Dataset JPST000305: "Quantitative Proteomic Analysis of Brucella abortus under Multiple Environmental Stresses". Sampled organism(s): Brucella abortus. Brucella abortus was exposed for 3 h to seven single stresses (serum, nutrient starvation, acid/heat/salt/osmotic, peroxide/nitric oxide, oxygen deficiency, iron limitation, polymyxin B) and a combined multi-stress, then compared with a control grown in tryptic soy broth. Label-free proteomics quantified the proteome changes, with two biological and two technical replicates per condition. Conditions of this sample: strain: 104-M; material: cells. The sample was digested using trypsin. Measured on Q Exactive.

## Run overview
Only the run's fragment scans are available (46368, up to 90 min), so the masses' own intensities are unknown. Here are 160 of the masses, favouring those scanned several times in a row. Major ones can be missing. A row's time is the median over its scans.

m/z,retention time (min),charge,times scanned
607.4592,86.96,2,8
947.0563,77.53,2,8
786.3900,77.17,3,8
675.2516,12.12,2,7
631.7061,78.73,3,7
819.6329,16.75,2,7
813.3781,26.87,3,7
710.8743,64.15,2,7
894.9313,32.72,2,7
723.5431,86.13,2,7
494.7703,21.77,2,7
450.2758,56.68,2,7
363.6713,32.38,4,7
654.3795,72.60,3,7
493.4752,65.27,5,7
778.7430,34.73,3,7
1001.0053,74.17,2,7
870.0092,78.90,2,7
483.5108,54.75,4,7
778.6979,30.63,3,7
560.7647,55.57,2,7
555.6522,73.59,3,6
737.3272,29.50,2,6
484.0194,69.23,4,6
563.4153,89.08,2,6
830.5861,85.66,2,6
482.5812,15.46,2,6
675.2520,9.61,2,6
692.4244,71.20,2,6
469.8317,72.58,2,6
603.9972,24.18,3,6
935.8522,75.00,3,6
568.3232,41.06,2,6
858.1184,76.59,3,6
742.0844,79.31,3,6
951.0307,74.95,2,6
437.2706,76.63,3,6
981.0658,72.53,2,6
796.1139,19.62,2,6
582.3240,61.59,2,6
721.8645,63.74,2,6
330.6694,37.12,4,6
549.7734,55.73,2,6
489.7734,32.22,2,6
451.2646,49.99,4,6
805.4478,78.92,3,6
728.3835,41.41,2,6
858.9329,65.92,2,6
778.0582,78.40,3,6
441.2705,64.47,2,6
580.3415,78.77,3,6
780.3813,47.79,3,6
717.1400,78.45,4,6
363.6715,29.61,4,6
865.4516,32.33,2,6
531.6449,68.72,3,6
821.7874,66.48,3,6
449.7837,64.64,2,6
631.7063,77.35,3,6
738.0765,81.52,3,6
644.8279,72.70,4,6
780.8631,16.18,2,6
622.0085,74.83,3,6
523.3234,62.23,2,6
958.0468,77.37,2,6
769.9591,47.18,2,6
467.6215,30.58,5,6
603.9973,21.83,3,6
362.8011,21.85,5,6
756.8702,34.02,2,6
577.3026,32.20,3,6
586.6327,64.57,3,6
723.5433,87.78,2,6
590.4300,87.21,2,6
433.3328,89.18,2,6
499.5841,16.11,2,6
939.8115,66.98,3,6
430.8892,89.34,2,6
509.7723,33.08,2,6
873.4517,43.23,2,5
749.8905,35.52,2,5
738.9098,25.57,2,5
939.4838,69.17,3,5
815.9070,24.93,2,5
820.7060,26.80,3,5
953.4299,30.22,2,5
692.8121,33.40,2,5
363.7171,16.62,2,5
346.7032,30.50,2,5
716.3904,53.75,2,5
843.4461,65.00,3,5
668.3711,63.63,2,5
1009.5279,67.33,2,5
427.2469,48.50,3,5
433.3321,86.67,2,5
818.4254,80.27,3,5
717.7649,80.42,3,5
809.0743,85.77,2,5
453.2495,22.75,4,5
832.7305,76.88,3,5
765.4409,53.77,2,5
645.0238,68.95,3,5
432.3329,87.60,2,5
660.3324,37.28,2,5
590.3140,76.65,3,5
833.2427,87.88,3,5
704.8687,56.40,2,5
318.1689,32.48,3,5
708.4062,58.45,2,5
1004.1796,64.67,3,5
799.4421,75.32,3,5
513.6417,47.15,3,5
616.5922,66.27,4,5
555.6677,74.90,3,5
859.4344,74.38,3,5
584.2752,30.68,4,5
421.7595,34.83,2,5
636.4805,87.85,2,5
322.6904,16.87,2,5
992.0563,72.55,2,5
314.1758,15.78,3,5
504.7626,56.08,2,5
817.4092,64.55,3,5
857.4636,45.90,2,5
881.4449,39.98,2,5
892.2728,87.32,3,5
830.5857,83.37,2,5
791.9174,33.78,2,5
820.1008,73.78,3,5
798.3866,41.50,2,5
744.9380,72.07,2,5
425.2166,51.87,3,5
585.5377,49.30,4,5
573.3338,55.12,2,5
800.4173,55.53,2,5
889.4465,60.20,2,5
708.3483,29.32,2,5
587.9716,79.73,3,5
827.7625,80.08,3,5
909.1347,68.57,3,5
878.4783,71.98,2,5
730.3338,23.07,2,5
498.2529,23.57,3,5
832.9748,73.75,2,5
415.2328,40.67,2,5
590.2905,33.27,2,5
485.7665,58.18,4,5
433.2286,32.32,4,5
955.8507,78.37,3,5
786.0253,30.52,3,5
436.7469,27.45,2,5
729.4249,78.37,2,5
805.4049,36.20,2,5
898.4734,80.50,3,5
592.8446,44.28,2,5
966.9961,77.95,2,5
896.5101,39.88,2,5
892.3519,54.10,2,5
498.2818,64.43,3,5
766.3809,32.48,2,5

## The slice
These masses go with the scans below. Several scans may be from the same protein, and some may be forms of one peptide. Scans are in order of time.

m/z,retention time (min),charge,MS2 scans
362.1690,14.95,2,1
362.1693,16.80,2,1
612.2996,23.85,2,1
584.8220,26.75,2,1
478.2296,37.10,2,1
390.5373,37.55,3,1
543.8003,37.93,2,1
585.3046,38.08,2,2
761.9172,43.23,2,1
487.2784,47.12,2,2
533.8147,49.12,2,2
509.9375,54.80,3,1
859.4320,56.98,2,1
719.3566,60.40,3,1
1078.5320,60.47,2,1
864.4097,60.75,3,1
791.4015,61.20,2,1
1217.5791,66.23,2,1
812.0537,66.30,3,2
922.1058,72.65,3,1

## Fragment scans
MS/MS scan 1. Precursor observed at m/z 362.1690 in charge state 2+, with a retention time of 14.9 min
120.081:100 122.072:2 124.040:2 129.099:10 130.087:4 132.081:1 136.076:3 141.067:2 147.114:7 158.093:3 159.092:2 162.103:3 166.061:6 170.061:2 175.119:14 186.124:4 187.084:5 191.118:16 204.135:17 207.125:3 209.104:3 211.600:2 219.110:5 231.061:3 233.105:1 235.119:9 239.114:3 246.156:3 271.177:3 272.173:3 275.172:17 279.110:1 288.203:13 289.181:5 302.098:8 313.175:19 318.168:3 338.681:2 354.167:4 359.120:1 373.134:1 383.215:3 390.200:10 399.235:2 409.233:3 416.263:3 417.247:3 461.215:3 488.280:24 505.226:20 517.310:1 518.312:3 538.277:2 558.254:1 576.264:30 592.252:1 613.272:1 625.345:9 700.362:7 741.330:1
ID: FADDAGK
Posterior probability: 0.99
Source protein: site-specific DNA-methyltransferase (adenine-specific) (hsdM, Q578W4)
Assignments: {"y1 +K": 147.114, "y2 +G": 204.135, "y3 +A": 275.172, "y4 +D": 390.200, "y5 +D": 505.226, "y6 +A": 576.264, "y1-NH3": 130.087, "y2-H2O": 186.124, "y6-H2O": 558.254, "a2": 191.118, "internal-DD": 231.061, "internal-ADD": 302.098, "internal-DDAG": 359.120, "internal-ADDA": 373.134, "immonium F": 120.081}

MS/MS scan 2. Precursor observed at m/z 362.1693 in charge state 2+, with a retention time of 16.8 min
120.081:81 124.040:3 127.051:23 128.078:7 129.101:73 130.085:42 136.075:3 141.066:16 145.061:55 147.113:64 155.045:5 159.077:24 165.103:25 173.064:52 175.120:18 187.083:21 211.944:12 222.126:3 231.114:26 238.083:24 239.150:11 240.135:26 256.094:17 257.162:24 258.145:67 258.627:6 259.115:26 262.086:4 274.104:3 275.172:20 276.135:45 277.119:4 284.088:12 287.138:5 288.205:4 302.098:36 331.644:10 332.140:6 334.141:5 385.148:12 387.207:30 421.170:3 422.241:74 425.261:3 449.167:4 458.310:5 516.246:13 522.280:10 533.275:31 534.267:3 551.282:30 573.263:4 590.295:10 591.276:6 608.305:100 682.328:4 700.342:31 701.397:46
ID: FADDAGK
Posterior probability: 0.70
Source protein: site-specific DNA-methyltransferase (adenine-specific) (hsdM, Q578W4), if the peptide is right
Assignments: {"y1 +K": 147.113, "y3 +AG": 275.172, "b3 +FAD": 334.141, "b4 +D": 449.167, "y1-H2O": 129.101, "y1-NH3": 130.085, "y3-H2O": 257.162, "y3-NH3": 258.145, "a4": 421.170, "internal-ADD": 302.098, "immonium F": 120.081}

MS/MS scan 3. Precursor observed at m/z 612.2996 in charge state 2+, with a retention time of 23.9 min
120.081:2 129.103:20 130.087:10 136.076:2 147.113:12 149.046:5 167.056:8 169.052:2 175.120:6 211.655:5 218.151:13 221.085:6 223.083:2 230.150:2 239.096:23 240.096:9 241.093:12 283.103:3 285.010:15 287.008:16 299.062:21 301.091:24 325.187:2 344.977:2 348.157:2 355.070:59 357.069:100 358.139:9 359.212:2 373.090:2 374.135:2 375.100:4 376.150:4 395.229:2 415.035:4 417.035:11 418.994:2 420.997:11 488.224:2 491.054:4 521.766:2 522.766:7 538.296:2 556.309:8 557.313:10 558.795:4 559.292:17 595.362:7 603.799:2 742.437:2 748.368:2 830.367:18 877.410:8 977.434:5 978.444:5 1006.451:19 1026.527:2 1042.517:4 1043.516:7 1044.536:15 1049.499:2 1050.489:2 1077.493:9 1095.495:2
ID: LSDRFEEEAK
Posterior probability: 0.90
Source protein: site-specific DNA-methyltransferase (adenine-specific) (hsdM, Q578W4)
Assignments: {"y1 +K": 147.113, "y2 +A": 218.151, "b6": 748.368, "b7 +E": 877.410, "b8 +E": 1006.451, "b9 +A": 1077.493, "y1-H2O": 129.103, "y1-NH3": 130.087, "a9": 1049.499, "immonium F": 120.081}

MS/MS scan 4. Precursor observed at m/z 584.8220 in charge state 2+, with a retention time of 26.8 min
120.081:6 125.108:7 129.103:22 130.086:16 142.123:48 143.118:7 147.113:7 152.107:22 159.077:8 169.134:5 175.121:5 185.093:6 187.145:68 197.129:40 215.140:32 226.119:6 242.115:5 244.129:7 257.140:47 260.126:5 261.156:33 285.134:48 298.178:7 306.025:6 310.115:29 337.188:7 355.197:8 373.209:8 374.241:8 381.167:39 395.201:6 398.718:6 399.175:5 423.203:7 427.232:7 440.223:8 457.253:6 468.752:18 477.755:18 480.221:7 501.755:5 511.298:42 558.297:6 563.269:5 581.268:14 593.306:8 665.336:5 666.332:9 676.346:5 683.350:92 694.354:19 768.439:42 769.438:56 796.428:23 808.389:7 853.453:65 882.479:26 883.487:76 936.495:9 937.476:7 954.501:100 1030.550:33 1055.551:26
ID: LTTGIGDHLNK
Posterior probability: 0.99
Source protein: site-specific DNA-methyltransferase (adenine-specific) (hsdM, Q578W4)
Assignments: {"y1 +K": 147.113, "y2 +N": 261.156, "y3 +L": 374.241, "y4 +H": 511.298, "y6 +GD": 683.350, "y7 +I": 796.428, "y7²⁺": 398.718, "y8 +G": 853.453, "y8²⁺": 427.232, "y9 +T": 954.501, "y9²⁺": 477.755, "y10 +T": 1055.551, "b2 +LT": 215.140, "b4 +TG": 373.209, "y1-H2O": 129.103, "y1-NH3": 130.086, "y2-NH3": 244.129, "y6-H2O": 665.336, "y9-H2O": 936.495, "y9-NH3": 937.476, "y9-H2O²⁺": 468.752, "b2-H2O": 197.129, "b3-H2O": 298.178, "b4-H2O": 355.197, "a2": 187.145, "internal-TG": 159.077, "internal-TTG-H2O": 242.115, "internal-TTG": 260.126, "internal-GDH": 310.115, "internal-DHLN": 480.221}
Likely also present: HFNPITPGQR (2+), giving y1 175.121, b2 285.134, b3 399.175, y4 457.253, y5 558.297, y7 768.439, y8 882.479

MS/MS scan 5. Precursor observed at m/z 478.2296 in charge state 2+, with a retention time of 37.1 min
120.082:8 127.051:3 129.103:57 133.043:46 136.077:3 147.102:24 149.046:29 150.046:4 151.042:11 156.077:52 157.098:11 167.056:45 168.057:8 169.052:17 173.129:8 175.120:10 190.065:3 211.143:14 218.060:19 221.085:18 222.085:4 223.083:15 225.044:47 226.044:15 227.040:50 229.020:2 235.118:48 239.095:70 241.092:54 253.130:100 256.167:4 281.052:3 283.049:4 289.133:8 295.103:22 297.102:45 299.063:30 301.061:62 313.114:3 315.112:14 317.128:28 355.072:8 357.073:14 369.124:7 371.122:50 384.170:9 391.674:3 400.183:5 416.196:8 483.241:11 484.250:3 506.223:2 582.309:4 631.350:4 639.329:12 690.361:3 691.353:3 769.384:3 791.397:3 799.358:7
ID: GVC[Carbamidomethyl]GVVMPH
Posterior probability: 0.99
Source protein: site-specific DNA-methyltransferase (adenine-specific) (hsdM, Q578W4)
Assignments: {"y1 +H": 156.077, "y2 +P": 253.130, "y3 +M": 384.170, "y4 +V": 483.241, "y5 +V": 582.309, "y6 +G": 639.329, "y7 +C[Carbamidomethyl]": 799.358, "y7²⁺": 400.183, "b2 +GV": 157.098, "b3 +C[Carbamidomethyl]": 317.128, "y2-H2O": 235.118, "a2": 129.103, "a3": 289.133, "internal-GVV": 256.167, "internal-VC[Carbamidomethyl]GV": 416.196, "immonium C(cam)": 133.043}

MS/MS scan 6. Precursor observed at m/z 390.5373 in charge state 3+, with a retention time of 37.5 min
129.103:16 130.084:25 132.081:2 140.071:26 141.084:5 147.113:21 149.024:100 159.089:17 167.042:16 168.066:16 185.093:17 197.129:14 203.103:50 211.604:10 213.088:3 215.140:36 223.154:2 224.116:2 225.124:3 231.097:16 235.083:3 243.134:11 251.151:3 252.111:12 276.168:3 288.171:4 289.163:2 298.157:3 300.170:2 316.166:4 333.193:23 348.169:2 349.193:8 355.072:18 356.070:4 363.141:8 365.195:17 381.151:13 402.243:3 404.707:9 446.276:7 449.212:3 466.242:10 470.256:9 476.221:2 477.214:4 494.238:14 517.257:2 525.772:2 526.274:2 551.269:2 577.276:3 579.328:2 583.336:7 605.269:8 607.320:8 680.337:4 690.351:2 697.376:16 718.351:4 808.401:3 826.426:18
ID: TELENHLWK
Posterior probability: 0.99
Source protein: site-specific DNA-methyltransferase (adenine-specific) (hsdM, Q578W4)
Assignments: {"y1 +K": 147.113, "y2 +W": 333.193, "y3 +L": 446.276, "y4 +H": 583.336, "y5 +N": 697.376, "y5²⁺": 349.193, "y6 +E": 826.426, "y7²⁺ +L": 470.256, "b2 +TE": 231.097, "y1-H2O": 129.103, "y1-NH3": 130.084, "y2-NH3": 316.166, "y6-H2O": 808.401, "y6-H2O²⁺": 404.707, "y8-H2O²⁺": 525.772, "b2-H2O": 213.088, "a2": 203.103, "internal-ENH-H2O": 363.141, "internal-NHL": 365.195, "internal-ENH": 381.151, "internal-LENH": 494.238, "immonium W": 159.089, "y8-H2O²⁺ isotope": 526.274}

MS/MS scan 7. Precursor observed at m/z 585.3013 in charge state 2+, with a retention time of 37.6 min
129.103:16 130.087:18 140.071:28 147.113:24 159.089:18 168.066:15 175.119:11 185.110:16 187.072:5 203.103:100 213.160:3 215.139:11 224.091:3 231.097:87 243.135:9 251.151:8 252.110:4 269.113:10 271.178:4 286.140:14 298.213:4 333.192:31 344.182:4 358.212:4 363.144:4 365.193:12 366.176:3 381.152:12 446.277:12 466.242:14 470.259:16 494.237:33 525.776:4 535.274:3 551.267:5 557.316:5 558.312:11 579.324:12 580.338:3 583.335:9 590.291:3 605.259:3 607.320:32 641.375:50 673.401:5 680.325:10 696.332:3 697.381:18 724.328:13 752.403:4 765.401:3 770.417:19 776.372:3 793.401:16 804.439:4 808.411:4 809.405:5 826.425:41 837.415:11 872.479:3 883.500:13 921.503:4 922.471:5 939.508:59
The same neutral mass as scan 6, at another charge and at about the same time. Recurring here: that scan's b2, y1, y2, y3, y4, y5, y6 and y7²⁺.
ID: TELENHLWK
Posterior probability: 0.99
Source protein: site-specific DNA-methyltransferase (adenine-specific) (hsdM, Q578W4)
Assignments: {"y1 +K": 147.113, "y2 +W": 333.192, "y3 +L": 446.277, "y4 +H": 583.335, "y5 +N": 697.381, "y6 +E": 826.425, "y7 +L": 939.508, "y7²⁺": 470.259, "b2 +TE": 231.097, "b3 +L": 344.182, "b6 +ENH": 724.328, "b7 +L": 837.415, "y1-H2O": 129.103, "y1-NH3": 130.087, "y6-H2O": 808.411, "y6-NH3": 809.405, "y7-H2O": 921.503, "y7-NH3": 922.471, "y8-H2O²⁺": 525.776, "a2": 203.103, "a6": 696.332, "internal-EL-CO": 215.139, "internal-EL": 243.135, "internal-HL": 251.151, "internal-NH": 252.110, "internal-ENH-H2O": 363.144, "internal-NHL": 365.193, "internal-ENH": 381.152, "internal-LENH": 494.237, "immonium W": 159.089}

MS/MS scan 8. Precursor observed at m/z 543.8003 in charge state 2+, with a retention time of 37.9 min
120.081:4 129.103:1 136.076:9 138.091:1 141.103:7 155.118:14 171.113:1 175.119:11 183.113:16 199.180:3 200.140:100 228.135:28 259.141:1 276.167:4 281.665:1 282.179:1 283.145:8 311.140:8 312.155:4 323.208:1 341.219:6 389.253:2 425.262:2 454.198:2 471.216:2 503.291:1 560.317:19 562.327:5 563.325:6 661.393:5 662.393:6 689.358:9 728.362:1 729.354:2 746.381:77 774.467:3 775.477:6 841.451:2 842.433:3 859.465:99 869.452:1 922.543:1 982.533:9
ID: NILGEGNITR
Posterior probability: 0.99
Source protein: site-specific DNA-methyltransferase (adenine-specific) (hsdM, Q578W4)
Assignments: {"y1 +R": 175.119, "y2 +T": 276.167, "y3 +I": 389.253, "y4 +N": 503.291, "y5 +G": 560.317, "y6 +E": 689.358, "y7 +G": 746.381, "y8 +L": 859.465, "b2 +NI": 228.135, "b3 +L": 341.219, "y2-NH3": 259.141, "y7-NH3": 729.354, "y8-H2O": 841.451, "y8-NH3": 842.433, "b3-H2O": 323.208, "a2": 200.140, "internal-LG": 171.113}

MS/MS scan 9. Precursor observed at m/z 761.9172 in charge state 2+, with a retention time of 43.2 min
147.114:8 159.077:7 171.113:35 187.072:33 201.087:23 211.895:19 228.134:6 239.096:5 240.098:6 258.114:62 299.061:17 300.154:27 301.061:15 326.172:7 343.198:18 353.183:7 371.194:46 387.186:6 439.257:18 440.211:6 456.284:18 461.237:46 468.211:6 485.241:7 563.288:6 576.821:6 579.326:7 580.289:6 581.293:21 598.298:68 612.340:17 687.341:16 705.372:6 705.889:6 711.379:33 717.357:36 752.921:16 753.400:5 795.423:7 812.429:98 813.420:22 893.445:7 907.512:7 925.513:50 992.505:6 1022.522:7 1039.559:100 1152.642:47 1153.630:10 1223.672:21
ID: LGEALNITLHGQEK
Posterior probability: 0.99
Source protein: site-specific DNA-methyltransferase (adenine-specific) (hsdM, Q578W4)
Assignments: {"y1 +K": 147.114, "y4 +GQE": 461.237, "y5 +H": 598.298, "y6 +L": 711.379, "y7 +T": 812.429, "y8 +I": 925.513, "y9 +N": 1039.559, "y10 +L": 1152.642, "y10²⁺": 576.821, "y11 +A": 1223.672, "y11²⁺": 612.340, "y13²⁺ +GE": 705.372, "b2 +LG": 171.113, "b3 +E": 300.154, "b4 +A": 371.194, "y3-NH3": 387.186, "y5-H2O": 580.289, "y9-NH3": 1022.522, "b4-H2O": 353.183, "b6-NH3": 581.293, "b8-NH3": 795.423, "b9-H2O": 907.512, "a4": 343.198, "parent-H2O²⁺": 752.921, "parent-NH3²⁺": 753.400, "internal-GE-CO": 159.077, "internal-GE": 187.072, "internal-EA": 201.087, "internal-LN": 228.134}

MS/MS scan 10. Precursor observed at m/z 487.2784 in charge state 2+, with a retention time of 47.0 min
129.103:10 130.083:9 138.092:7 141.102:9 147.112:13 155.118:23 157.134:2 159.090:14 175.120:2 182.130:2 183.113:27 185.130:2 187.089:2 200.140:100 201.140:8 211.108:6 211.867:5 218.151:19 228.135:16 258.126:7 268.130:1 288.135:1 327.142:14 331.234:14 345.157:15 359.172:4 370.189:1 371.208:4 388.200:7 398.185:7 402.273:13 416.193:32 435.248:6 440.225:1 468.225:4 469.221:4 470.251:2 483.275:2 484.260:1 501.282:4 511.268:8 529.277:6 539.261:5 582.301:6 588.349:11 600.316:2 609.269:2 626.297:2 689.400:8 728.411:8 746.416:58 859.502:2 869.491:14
ID: NLGTWAIAK
Posterior probability: 0.99
Source protein: site-specific DNA-methyltransferase (adenine-specific) (hsdM, Q578W4)
Assignments: {"y1 +K": 147.112, "y2 +A": 218.151, "y3 +I": 331.234, "y4 +A": 402.273, "y5 +W": 588.349, "y6 +T": 689.400, "y7 +G": 746.416, "y8 +L": 859.502, "b2 +NL": 228.135, "y1-H2O": 129.103, "y7-H2O": 728.411, "b2-NH3": 211.108, "b3-NH3": 268.130, "b6-NH3": 626.297, "a2": 200.140, "internal-AI-CO": 157.134, "internal-AI": 185.130, "internal-WA": 258.126, "internal-TW": 288.135, "internal-GTW": 345.157, "internal-TWA": 359.172, "internal-WAI": 371.208, "internal-GTWA": 416.193, "immonium W": 159.090}

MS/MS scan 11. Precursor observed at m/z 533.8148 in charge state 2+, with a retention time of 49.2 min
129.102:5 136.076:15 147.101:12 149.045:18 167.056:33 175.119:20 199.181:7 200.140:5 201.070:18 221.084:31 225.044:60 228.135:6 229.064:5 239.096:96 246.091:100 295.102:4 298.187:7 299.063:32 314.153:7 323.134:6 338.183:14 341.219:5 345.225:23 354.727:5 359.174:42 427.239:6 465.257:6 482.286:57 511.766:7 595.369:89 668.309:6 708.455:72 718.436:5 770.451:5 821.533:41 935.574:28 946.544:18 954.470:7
ID: MNLLLHGLR
Posterior probability: 0.99
Source protein: site-specific DNA-methyltransferase (adenine-specific) (hsdM, Q578W4)
Assignments: {"y1 +R": 175.119, "y3 +GL": 345.225, "y4 +H": 482.286, "y5 +L": 595.369, "y5²⁺": 298.187, "y6 +L": 708.455, "y6²⁺": 354.727, "y7 +L": 821.533, "y8 +N": 935.574, "b2 +MN": 246.091, "b3 +L": 359.174, "y4-NH3": 465.257, "b2-NH3": 229.064, "internal-NL-CO": 200.140, "internal-NL": 228.135, "internal-NLL": 341.219}

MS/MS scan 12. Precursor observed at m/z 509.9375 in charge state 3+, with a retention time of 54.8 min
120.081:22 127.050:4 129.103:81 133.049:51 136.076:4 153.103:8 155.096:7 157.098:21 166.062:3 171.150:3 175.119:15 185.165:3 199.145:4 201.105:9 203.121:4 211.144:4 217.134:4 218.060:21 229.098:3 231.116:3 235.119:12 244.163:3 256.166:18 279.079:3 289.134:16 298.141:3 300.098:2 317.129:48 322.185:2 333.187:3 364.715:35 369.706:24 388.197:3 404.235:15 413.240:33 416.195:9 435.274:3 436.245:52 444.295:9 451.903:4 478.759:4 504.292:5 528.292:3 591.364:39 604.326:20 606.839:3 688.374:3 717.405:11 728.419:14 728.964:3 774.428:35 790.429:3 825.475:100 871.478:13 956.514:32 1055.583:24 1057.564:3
Compared with scan 5, the neutral mass is about 572.35 Da heavier. Recurring here: scan 5's b2 and b3. Shifted by that mass: scan 5's y1 to 728.419 (y6 here), y2 to 825.475 (y7 here), y3 to 956.514 (y8 here), y4 to 1055.583 (y9 here).
ID: GVC[Carbamidomethyl]GVVMPHGVLFR
Posterior probability: 0.99
Source protein: site-specific DNA-methyltransferase (adenine-specific) (hsdM, Q578W4)
Assignments: {"y1 +R": 175.119, "y2 +F": 322.185, "y3 +L": 435.274, "y5 +GV": 591.364, "y6 +H": 728.419, "y6²⁺": 364.715, "y7 +P": 825.475, "y7²⁺": 413.240, "y8 +M": 956.514, "y8²⁺": 478.759, "y9 +V": 1055.583, "y9²⁺": 528.292, "b2 +GV": 157.098, "b3 +C[Carbamidomethyl]": 317.129, "a2": 129.103, "a3": 289.134, "internal-VV-CO": 171.150, "internal-VV": 199.145, "internal-VM-CO": 203.121, "internal-C[Carbamidomethyl]G": 218.060, "internal-VM": 231.116, "internal-PH": 235.119, "internal-GVV": 256.166, "internal-VC[Carbamidomethyl]GV": 416.195, "internal-PHGVL": 504.292, "immonium F": 120.081}

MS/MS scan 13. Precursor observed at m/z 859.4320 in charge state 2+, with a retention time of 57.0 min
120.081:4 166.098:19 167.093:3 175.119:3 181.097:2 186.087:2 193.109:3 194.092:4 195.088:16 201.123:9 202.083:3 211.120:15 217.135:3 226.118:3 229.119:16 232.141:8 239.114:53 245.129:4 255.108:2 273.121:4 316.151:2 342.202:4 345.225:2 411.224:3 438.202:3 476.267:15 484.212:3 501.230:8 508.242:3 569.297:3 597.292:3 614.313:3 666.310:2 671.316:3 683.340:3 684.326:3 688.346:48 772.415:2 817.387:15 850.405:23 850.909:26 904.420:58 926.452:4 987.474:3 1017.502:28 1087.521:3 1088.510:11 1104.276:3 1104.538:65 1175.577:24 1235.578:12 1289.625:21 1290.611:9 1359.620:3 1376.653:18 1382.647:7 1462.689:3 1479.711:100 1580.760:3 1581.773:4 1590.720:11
ID: IDLSNASLSEPDMLGR
Posterior probability: 0.90
Source protein: site-specific DNA-methyltransferase (adenine-specific) (hsdM, Q578W4)
Assignments: {"y1 +R": 175.119, "y2 +G": 232.141, "y3 +L": 345.225, "y4 +M": 476.267, "y6 +PD": 688.346, "y7 +E": 817.387, "y8 +S": 904.420, "y9 +L": 1017.502, "y10 +S": 1104.538, "y11 +A": 1175.577, "y12 +N": 1289.625, "y13 +S": 1376.653, "b2 +ID": 229.119, "b3 +L": 342.202, "b6 +SNA": 614.313, "y6-NH3": 671.316, "y10-NH3": 1087.521, "y13-NH3": 1359.620, "b4-H2O": 411.224, "b6-NH3": 597.292, "b7-H2O": 683.340, "b7-NH3": 684.326, "a2": 201.123, "parent-NH3²⁺": 850.909, "internal-NA": 186.087, "internal-SN": 202.083, "internal-SNA-H2O": 255.108, "internal-SNA": 273.121, "internal-DLS": 316.151}

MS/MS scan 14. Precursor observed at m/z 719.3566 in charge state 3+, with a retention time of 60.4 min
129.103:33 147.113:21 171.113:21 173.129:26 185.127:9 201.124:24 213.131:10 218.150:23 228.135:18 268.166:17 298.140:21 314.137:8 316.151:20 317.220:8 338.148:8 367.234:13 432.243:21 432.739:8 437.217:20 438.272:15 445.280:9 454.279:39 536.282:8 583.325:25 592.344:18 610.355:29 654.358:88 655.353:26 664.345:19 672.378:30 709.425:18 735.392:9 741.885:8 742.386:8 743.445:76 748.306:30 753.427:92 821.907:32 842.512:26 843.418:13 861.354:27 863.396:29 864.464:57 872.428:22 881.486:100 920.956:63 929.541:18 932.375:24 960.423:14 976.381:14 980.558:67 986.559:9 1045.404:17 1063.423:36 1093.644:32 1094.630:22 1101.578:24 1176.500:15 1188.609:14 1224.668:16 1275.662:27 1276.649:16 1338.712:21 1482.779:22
ID: ISDPTC[Carbamidomethyl]GSGGMLVQVAEHVAK
Posterior probability: 0.99
Source protein: site-specific DNA-methyltransferase (adenine-specific) (hsdM, Q578W4)
Assignments: {"y1 +K": 147.113, "y2 +A": 218.150, "y3 +V": 317.220, "y4 +H": 454.279, "y5 +E": 583.325, "y6 +A": 654.358, "y7 +V": 753.427, "y8 +Q": 881.486, "y9 +V": 980.558, "y10 +L": 1093.644, "y11 +M": 1224.668, "y13 +GG": 1338.712, "y15 +GS": 1482.779, "y15²⁺": 741.885, "y16²⁺ +C[Carbamidomethyl]": 821.907, "y17²⁺ +T": 872.428, "y18²⁺ +P": 920.956, "b2 +IS": 201.124, "b3 +D": 316.151, "b10": 932.375, "b11 +M": 1063.423, "b12 +L": 1176.500, "y1-H2O": 129.103, "y8-NH3": 864.464, "y8-H2O²⁺": 432.243, "y8-NH3²⁺": 432.739, "b3-H2O": 298.140, "b11-H2O": 1045.404, "a2": 173.129, "internal-VA": 171.113, "internal-VQ": 228.135, "internal-DPT": 314.137, "internal-AEH": 338.148, "internal-VAEH": 437.217, "y15²⁺ isotope": 742.386}

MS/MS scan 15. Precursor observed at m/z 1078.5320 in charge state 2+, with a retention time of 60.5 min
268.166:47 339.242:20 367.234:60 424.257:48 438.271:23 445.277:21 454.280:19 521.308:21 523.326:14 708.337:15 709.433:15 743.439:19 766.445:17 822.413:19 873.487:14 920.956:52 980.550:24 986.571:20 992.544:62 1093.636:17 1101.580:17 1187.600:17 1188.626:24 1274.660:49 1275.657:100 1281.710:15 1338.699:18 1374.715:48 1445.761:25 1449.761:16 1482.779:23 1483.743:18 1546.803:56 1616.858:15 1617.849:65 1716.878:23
Same neutral mass as scan 14, in a different charge state and at about the same time. Recurring here: that scan's y4, y9, y10, y13, y15 and y18²⁺.
ID: ISDPTC[Carbamidomethyl]GSGGMLVQVAEHVAK
Posterior probability: 0.90
Source protein: site-specific DNA-methyltransferase (adenine-specific) (hsdM, Q578W4)
Assignments: {"y4": 454.280, "y9": 980.550, "y10 +L": 1093.636, "y12 +GM": 1281.710, "y13 +G": 1338.699, "y15 +GS": 1482.779, "y18²⁺ +PTC[Carbamidomethyl]": 920.956}

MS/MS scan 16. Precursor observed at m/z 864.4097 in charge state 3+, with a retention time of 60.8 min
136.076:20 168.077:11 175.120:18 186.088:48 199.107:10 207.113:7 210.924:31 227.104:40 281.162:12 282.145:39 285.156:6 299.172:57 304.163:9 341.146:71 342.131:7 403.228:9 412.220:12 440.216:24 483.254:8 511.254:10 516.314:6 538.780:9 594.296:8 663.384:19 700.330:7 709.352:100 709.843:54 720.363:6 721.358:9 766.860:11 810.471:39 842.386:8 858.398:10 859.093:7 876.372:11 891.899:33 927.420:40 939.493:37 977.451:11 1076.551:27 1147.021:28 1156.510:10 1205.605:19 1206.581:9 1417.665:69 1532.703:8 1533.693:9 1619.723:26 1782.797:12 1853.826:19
ID: QGLPENVAYSDPDEHEFFLVER
Posterior probability: 0.99
Source protein: site-specific DNA-methyltransferase (adenine-specific) (hsdM, Q578W4)
Assignments: {"y1 +R": 175.120, "y2 +E": 304.163, "y3 +V": 403.228, "y4 +L": 516.314, "y5 +F": 663.384, "y7 +EF": 939.493, "y8 +H": 1076.551, "y8²⁺": 538.780, "y9 +E": 1205.605, "y11 +PD": 1417.665, "y11²⁺": 709.352, "y12 +D": 1532.703, "y12²⁺": 766.860, "y13 +S": 1619.723, "y14 +Y": 1782.797, "y14²⁺": 891.899, "y15 +A": 1853.826, "y15²⁺": 927.420, "y19²⁺": 1147.021, "b2 +QG": 186.088, "b3 +L": 299.172, "y9-H2O²⁺": 594.296, "y11-H2O²⁺": 700.330, "b2-H2O": 168.077, "b3-H2O": 281.162, "b3-NH3": 282.145, "b7-H2O": 720.363, "b7-NH3": 721.358, "b11-H2O": 1156.510, "parent-H2O³⁺": 858.398, "internal-PE-CO": 199.107, "internal-PE": 227.104, "internal-NVA": 285.156, "internal-PEN": 341.146, "internal-PDE": 342.131, "internal-PENV": 440.216, "internal-PENVA": 511.254, "immonium Y": 136.076}

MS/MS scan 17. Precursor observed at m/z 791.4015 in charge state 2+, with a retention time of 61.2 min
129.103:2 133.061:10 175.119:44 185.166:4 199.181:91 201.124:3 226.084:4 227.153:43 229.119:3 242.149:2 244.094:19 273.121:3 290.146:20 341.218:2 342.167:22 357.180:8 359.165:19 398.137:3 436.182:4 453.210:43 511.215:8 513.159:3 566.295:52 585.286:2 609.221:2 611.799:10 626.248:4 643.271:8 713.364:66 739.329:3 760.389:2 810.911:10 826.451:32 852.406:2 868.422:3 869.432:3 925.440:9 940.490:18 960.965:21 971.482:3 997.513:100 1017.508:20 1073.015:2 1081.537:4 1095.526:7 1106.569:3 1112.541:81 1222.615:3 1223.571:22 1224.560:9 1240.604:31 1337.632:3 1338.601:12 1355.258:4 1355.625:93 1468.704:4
ID: LLDQDGNLFLYDR
Posterior probability: 0.99
Source protein: site-specific DNA-methyltransferase (adenine-specific) (hsdM, Q578W4)
Assignments: {"y1 +R": 175.119, "y2 +D": 290.146, "y3 +Y": 453.210, "y4 +L": 566.295, "y5 +F": 713.364, "y6 +L": 826.451, "y7 +N": 940.490, "y8 +G": 997.513, "y9 +D": 1112.541, "y10 +Q": 1240.604, "y11 +D": 1355.625, "y12 +L": 1468.704, "b5": 585.286, "b8 +GNL": 869.432, "y2-NH3": 273.121, "y3-NH3": 436.182, "y10-NH3": 1223.571, "y10-H2O²⁺": 611.799, "y11-NH3": 1338.601, "b7-NH3": 739.329, "b8-NH3": 852.406, "a2": 199.181, "internal-LD-CO": 201.124, "internal-LD": 229.119, "internal-DQ": 244.094, "internal-LDQ": 357.180}

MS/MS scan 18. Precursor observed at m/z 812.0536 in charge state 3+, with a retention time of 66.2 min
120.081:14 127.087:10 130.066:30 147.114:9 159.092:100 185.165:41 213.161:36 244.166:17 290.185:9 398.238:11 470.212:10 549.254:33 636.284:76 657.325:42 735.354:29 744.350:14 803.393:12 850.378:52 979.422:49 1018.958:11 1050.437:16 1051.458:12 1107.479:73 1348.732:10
ID: VIANPPFSLDSWGAEDVSGDTEK
Posterior probability: 0.90
Source protein: site-specific DNA-methyltransferase (adenine-specific) (hsdM, Q578W4)
Assignments: {"y1 +K": 147.114, "y5": 549.254, "y6 +S": 636.284, "y7 +V": 735.354, "y8 +D": 850.378, "y9 +E": 979.422, "y11 +GA": 1107.479, "y19²⁺": 1018.958, "b2 +VI": 213.161, "b4 +AN": 398.238, "y2-NH3²⁺": 130.066, "a2": 185.165, "internal-PPFSLD": 657.325, "immonium F": 120.081, "immonium W": 159.092}

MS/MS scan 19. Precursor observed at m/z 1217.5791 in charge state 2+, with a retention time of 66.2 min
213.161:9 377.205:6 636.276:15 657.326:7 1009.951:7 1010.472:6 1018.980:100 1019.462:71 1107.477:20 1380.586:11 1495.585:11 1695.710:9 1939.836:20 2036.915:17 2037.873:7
Same neutral mass as scan 18, at another charge and at about the same time. Recurring here: that scan's b2, y6 and y11.
ID: VIANPPFSLDSWGAEDVSGDTEK
Posterior probability: 0.90
Source protein: site-specific DNA-methyltransferase (adenine-specific) (hsdM, Q578W4)
Assignments: {"y3 +TEK": 377.205, "y6 +SGD": 636.276, "y11": 1107.477, "y13 +SW": 1380.586, "y16 +SLD": 1695.710, "y18 +PF": 1939.836, "y19 +P": 2036.915, "b2 +VI": 213.161, "y19-H2O²⁺": 1009.951, "internal-PPFSLD": 657.326}

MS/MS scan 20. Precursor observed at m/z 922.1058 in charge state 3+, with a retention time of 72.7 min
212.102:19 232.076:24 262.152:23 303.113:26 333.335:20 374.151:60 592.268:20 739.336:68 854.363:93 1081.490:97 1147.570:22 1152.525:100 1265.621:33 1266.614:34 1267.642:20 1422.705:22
ID: AC[Carbamidomethyl]AAIEDANPSIEGVLANIDFNSESR picked at isotope +1
Posterior probability: 0.90
Source protein: site-specific DNA-methyltransferase (adenine-specific) (hsdM, Q578W4)
Assignments: {"y2 +SR": 262.152, "y5 +NSE": 592.268, "y6 +F": 739.336, "y7 +D": 854.363, "y9 +NI": 1081.490, "y10 +A": 1152.525, "y11 +L": 1265.621, "y24²⁺": 1266.614, "b2 +AC[Carbamidomethyl]": 232.076, "b3 +A": 303.113, "b4 +A": 374.151, "internal-NP": 212.102}

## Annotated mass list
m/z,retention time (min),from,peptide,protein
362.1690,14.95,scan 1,FADDAGK,hsdM
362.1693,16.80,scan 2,FADDAGK (uncertain),"hsdM, if the peptide is right"
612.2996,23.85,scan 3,LSDRFEEEAK,hsdM
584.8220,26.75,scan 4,LTTGIGDHLNK,hsdM
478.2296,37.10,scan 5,GVC[Carbamidomethyl]GVVMPH,hsdM
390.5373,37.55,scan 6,TELENHLWK,hsdM
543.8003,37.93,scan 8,NILGEGNITR,hsdM
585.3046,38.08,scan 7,TELENHLWK,hsdM
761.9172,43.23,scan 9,LGEALNITLHGQEK,hsdM
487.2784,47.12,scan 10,NLGTWAIAK,hsdM
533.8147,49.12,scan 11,MNLLLHGLR,hsdM
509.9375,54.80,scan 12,GVC[Carbamidomethyl]GVVMPHGVLFR,hsdM
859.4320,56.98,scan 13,IDLSNASLSEPDMLGR,hsdM
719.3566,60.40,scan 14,ISDPTC[Carbamidomethyl]GSGGMLVQVAEHVAK,hsdM
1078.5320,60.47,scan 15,ISDPTC[Carbamidomethyl]GSGGMLVQVAEHVAK,hsdM
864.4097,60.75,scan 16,QGLPENVAYSDPDEHEFFLVER,hsdM
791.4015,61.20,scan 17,LLDQDGNLFLYDR,hsdM
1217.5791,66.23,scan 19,VIANPPFSLDSWGAEDVSGDTEK,hsdM
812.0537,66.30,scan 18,VIANPPFSLDSWGAEDVSGDTEK,hsdM
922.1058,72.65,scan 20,AC[Carbamidomethyl]AAIEDANPSIEGVLANIDFNSESR picked at isotope +1,hsdM

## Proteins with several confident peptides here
- Scans 1, 3, 4, 5, 6, 7, 8, 9, 10, 11, 12, 13, 14, 15, 16, 17, 18, 19 and 20: 16 peptides of site-specific DNA-methyltransferase (adenine-specific) (hsdM, Q578W4). These scans cover residues 7-15, 42-51, 56-77, 86-122, 143-158, 167-173, 200-220, 226-257, 272-307, 339-352 and 420-429 of its 508 residues. Scan 2 may belong here too.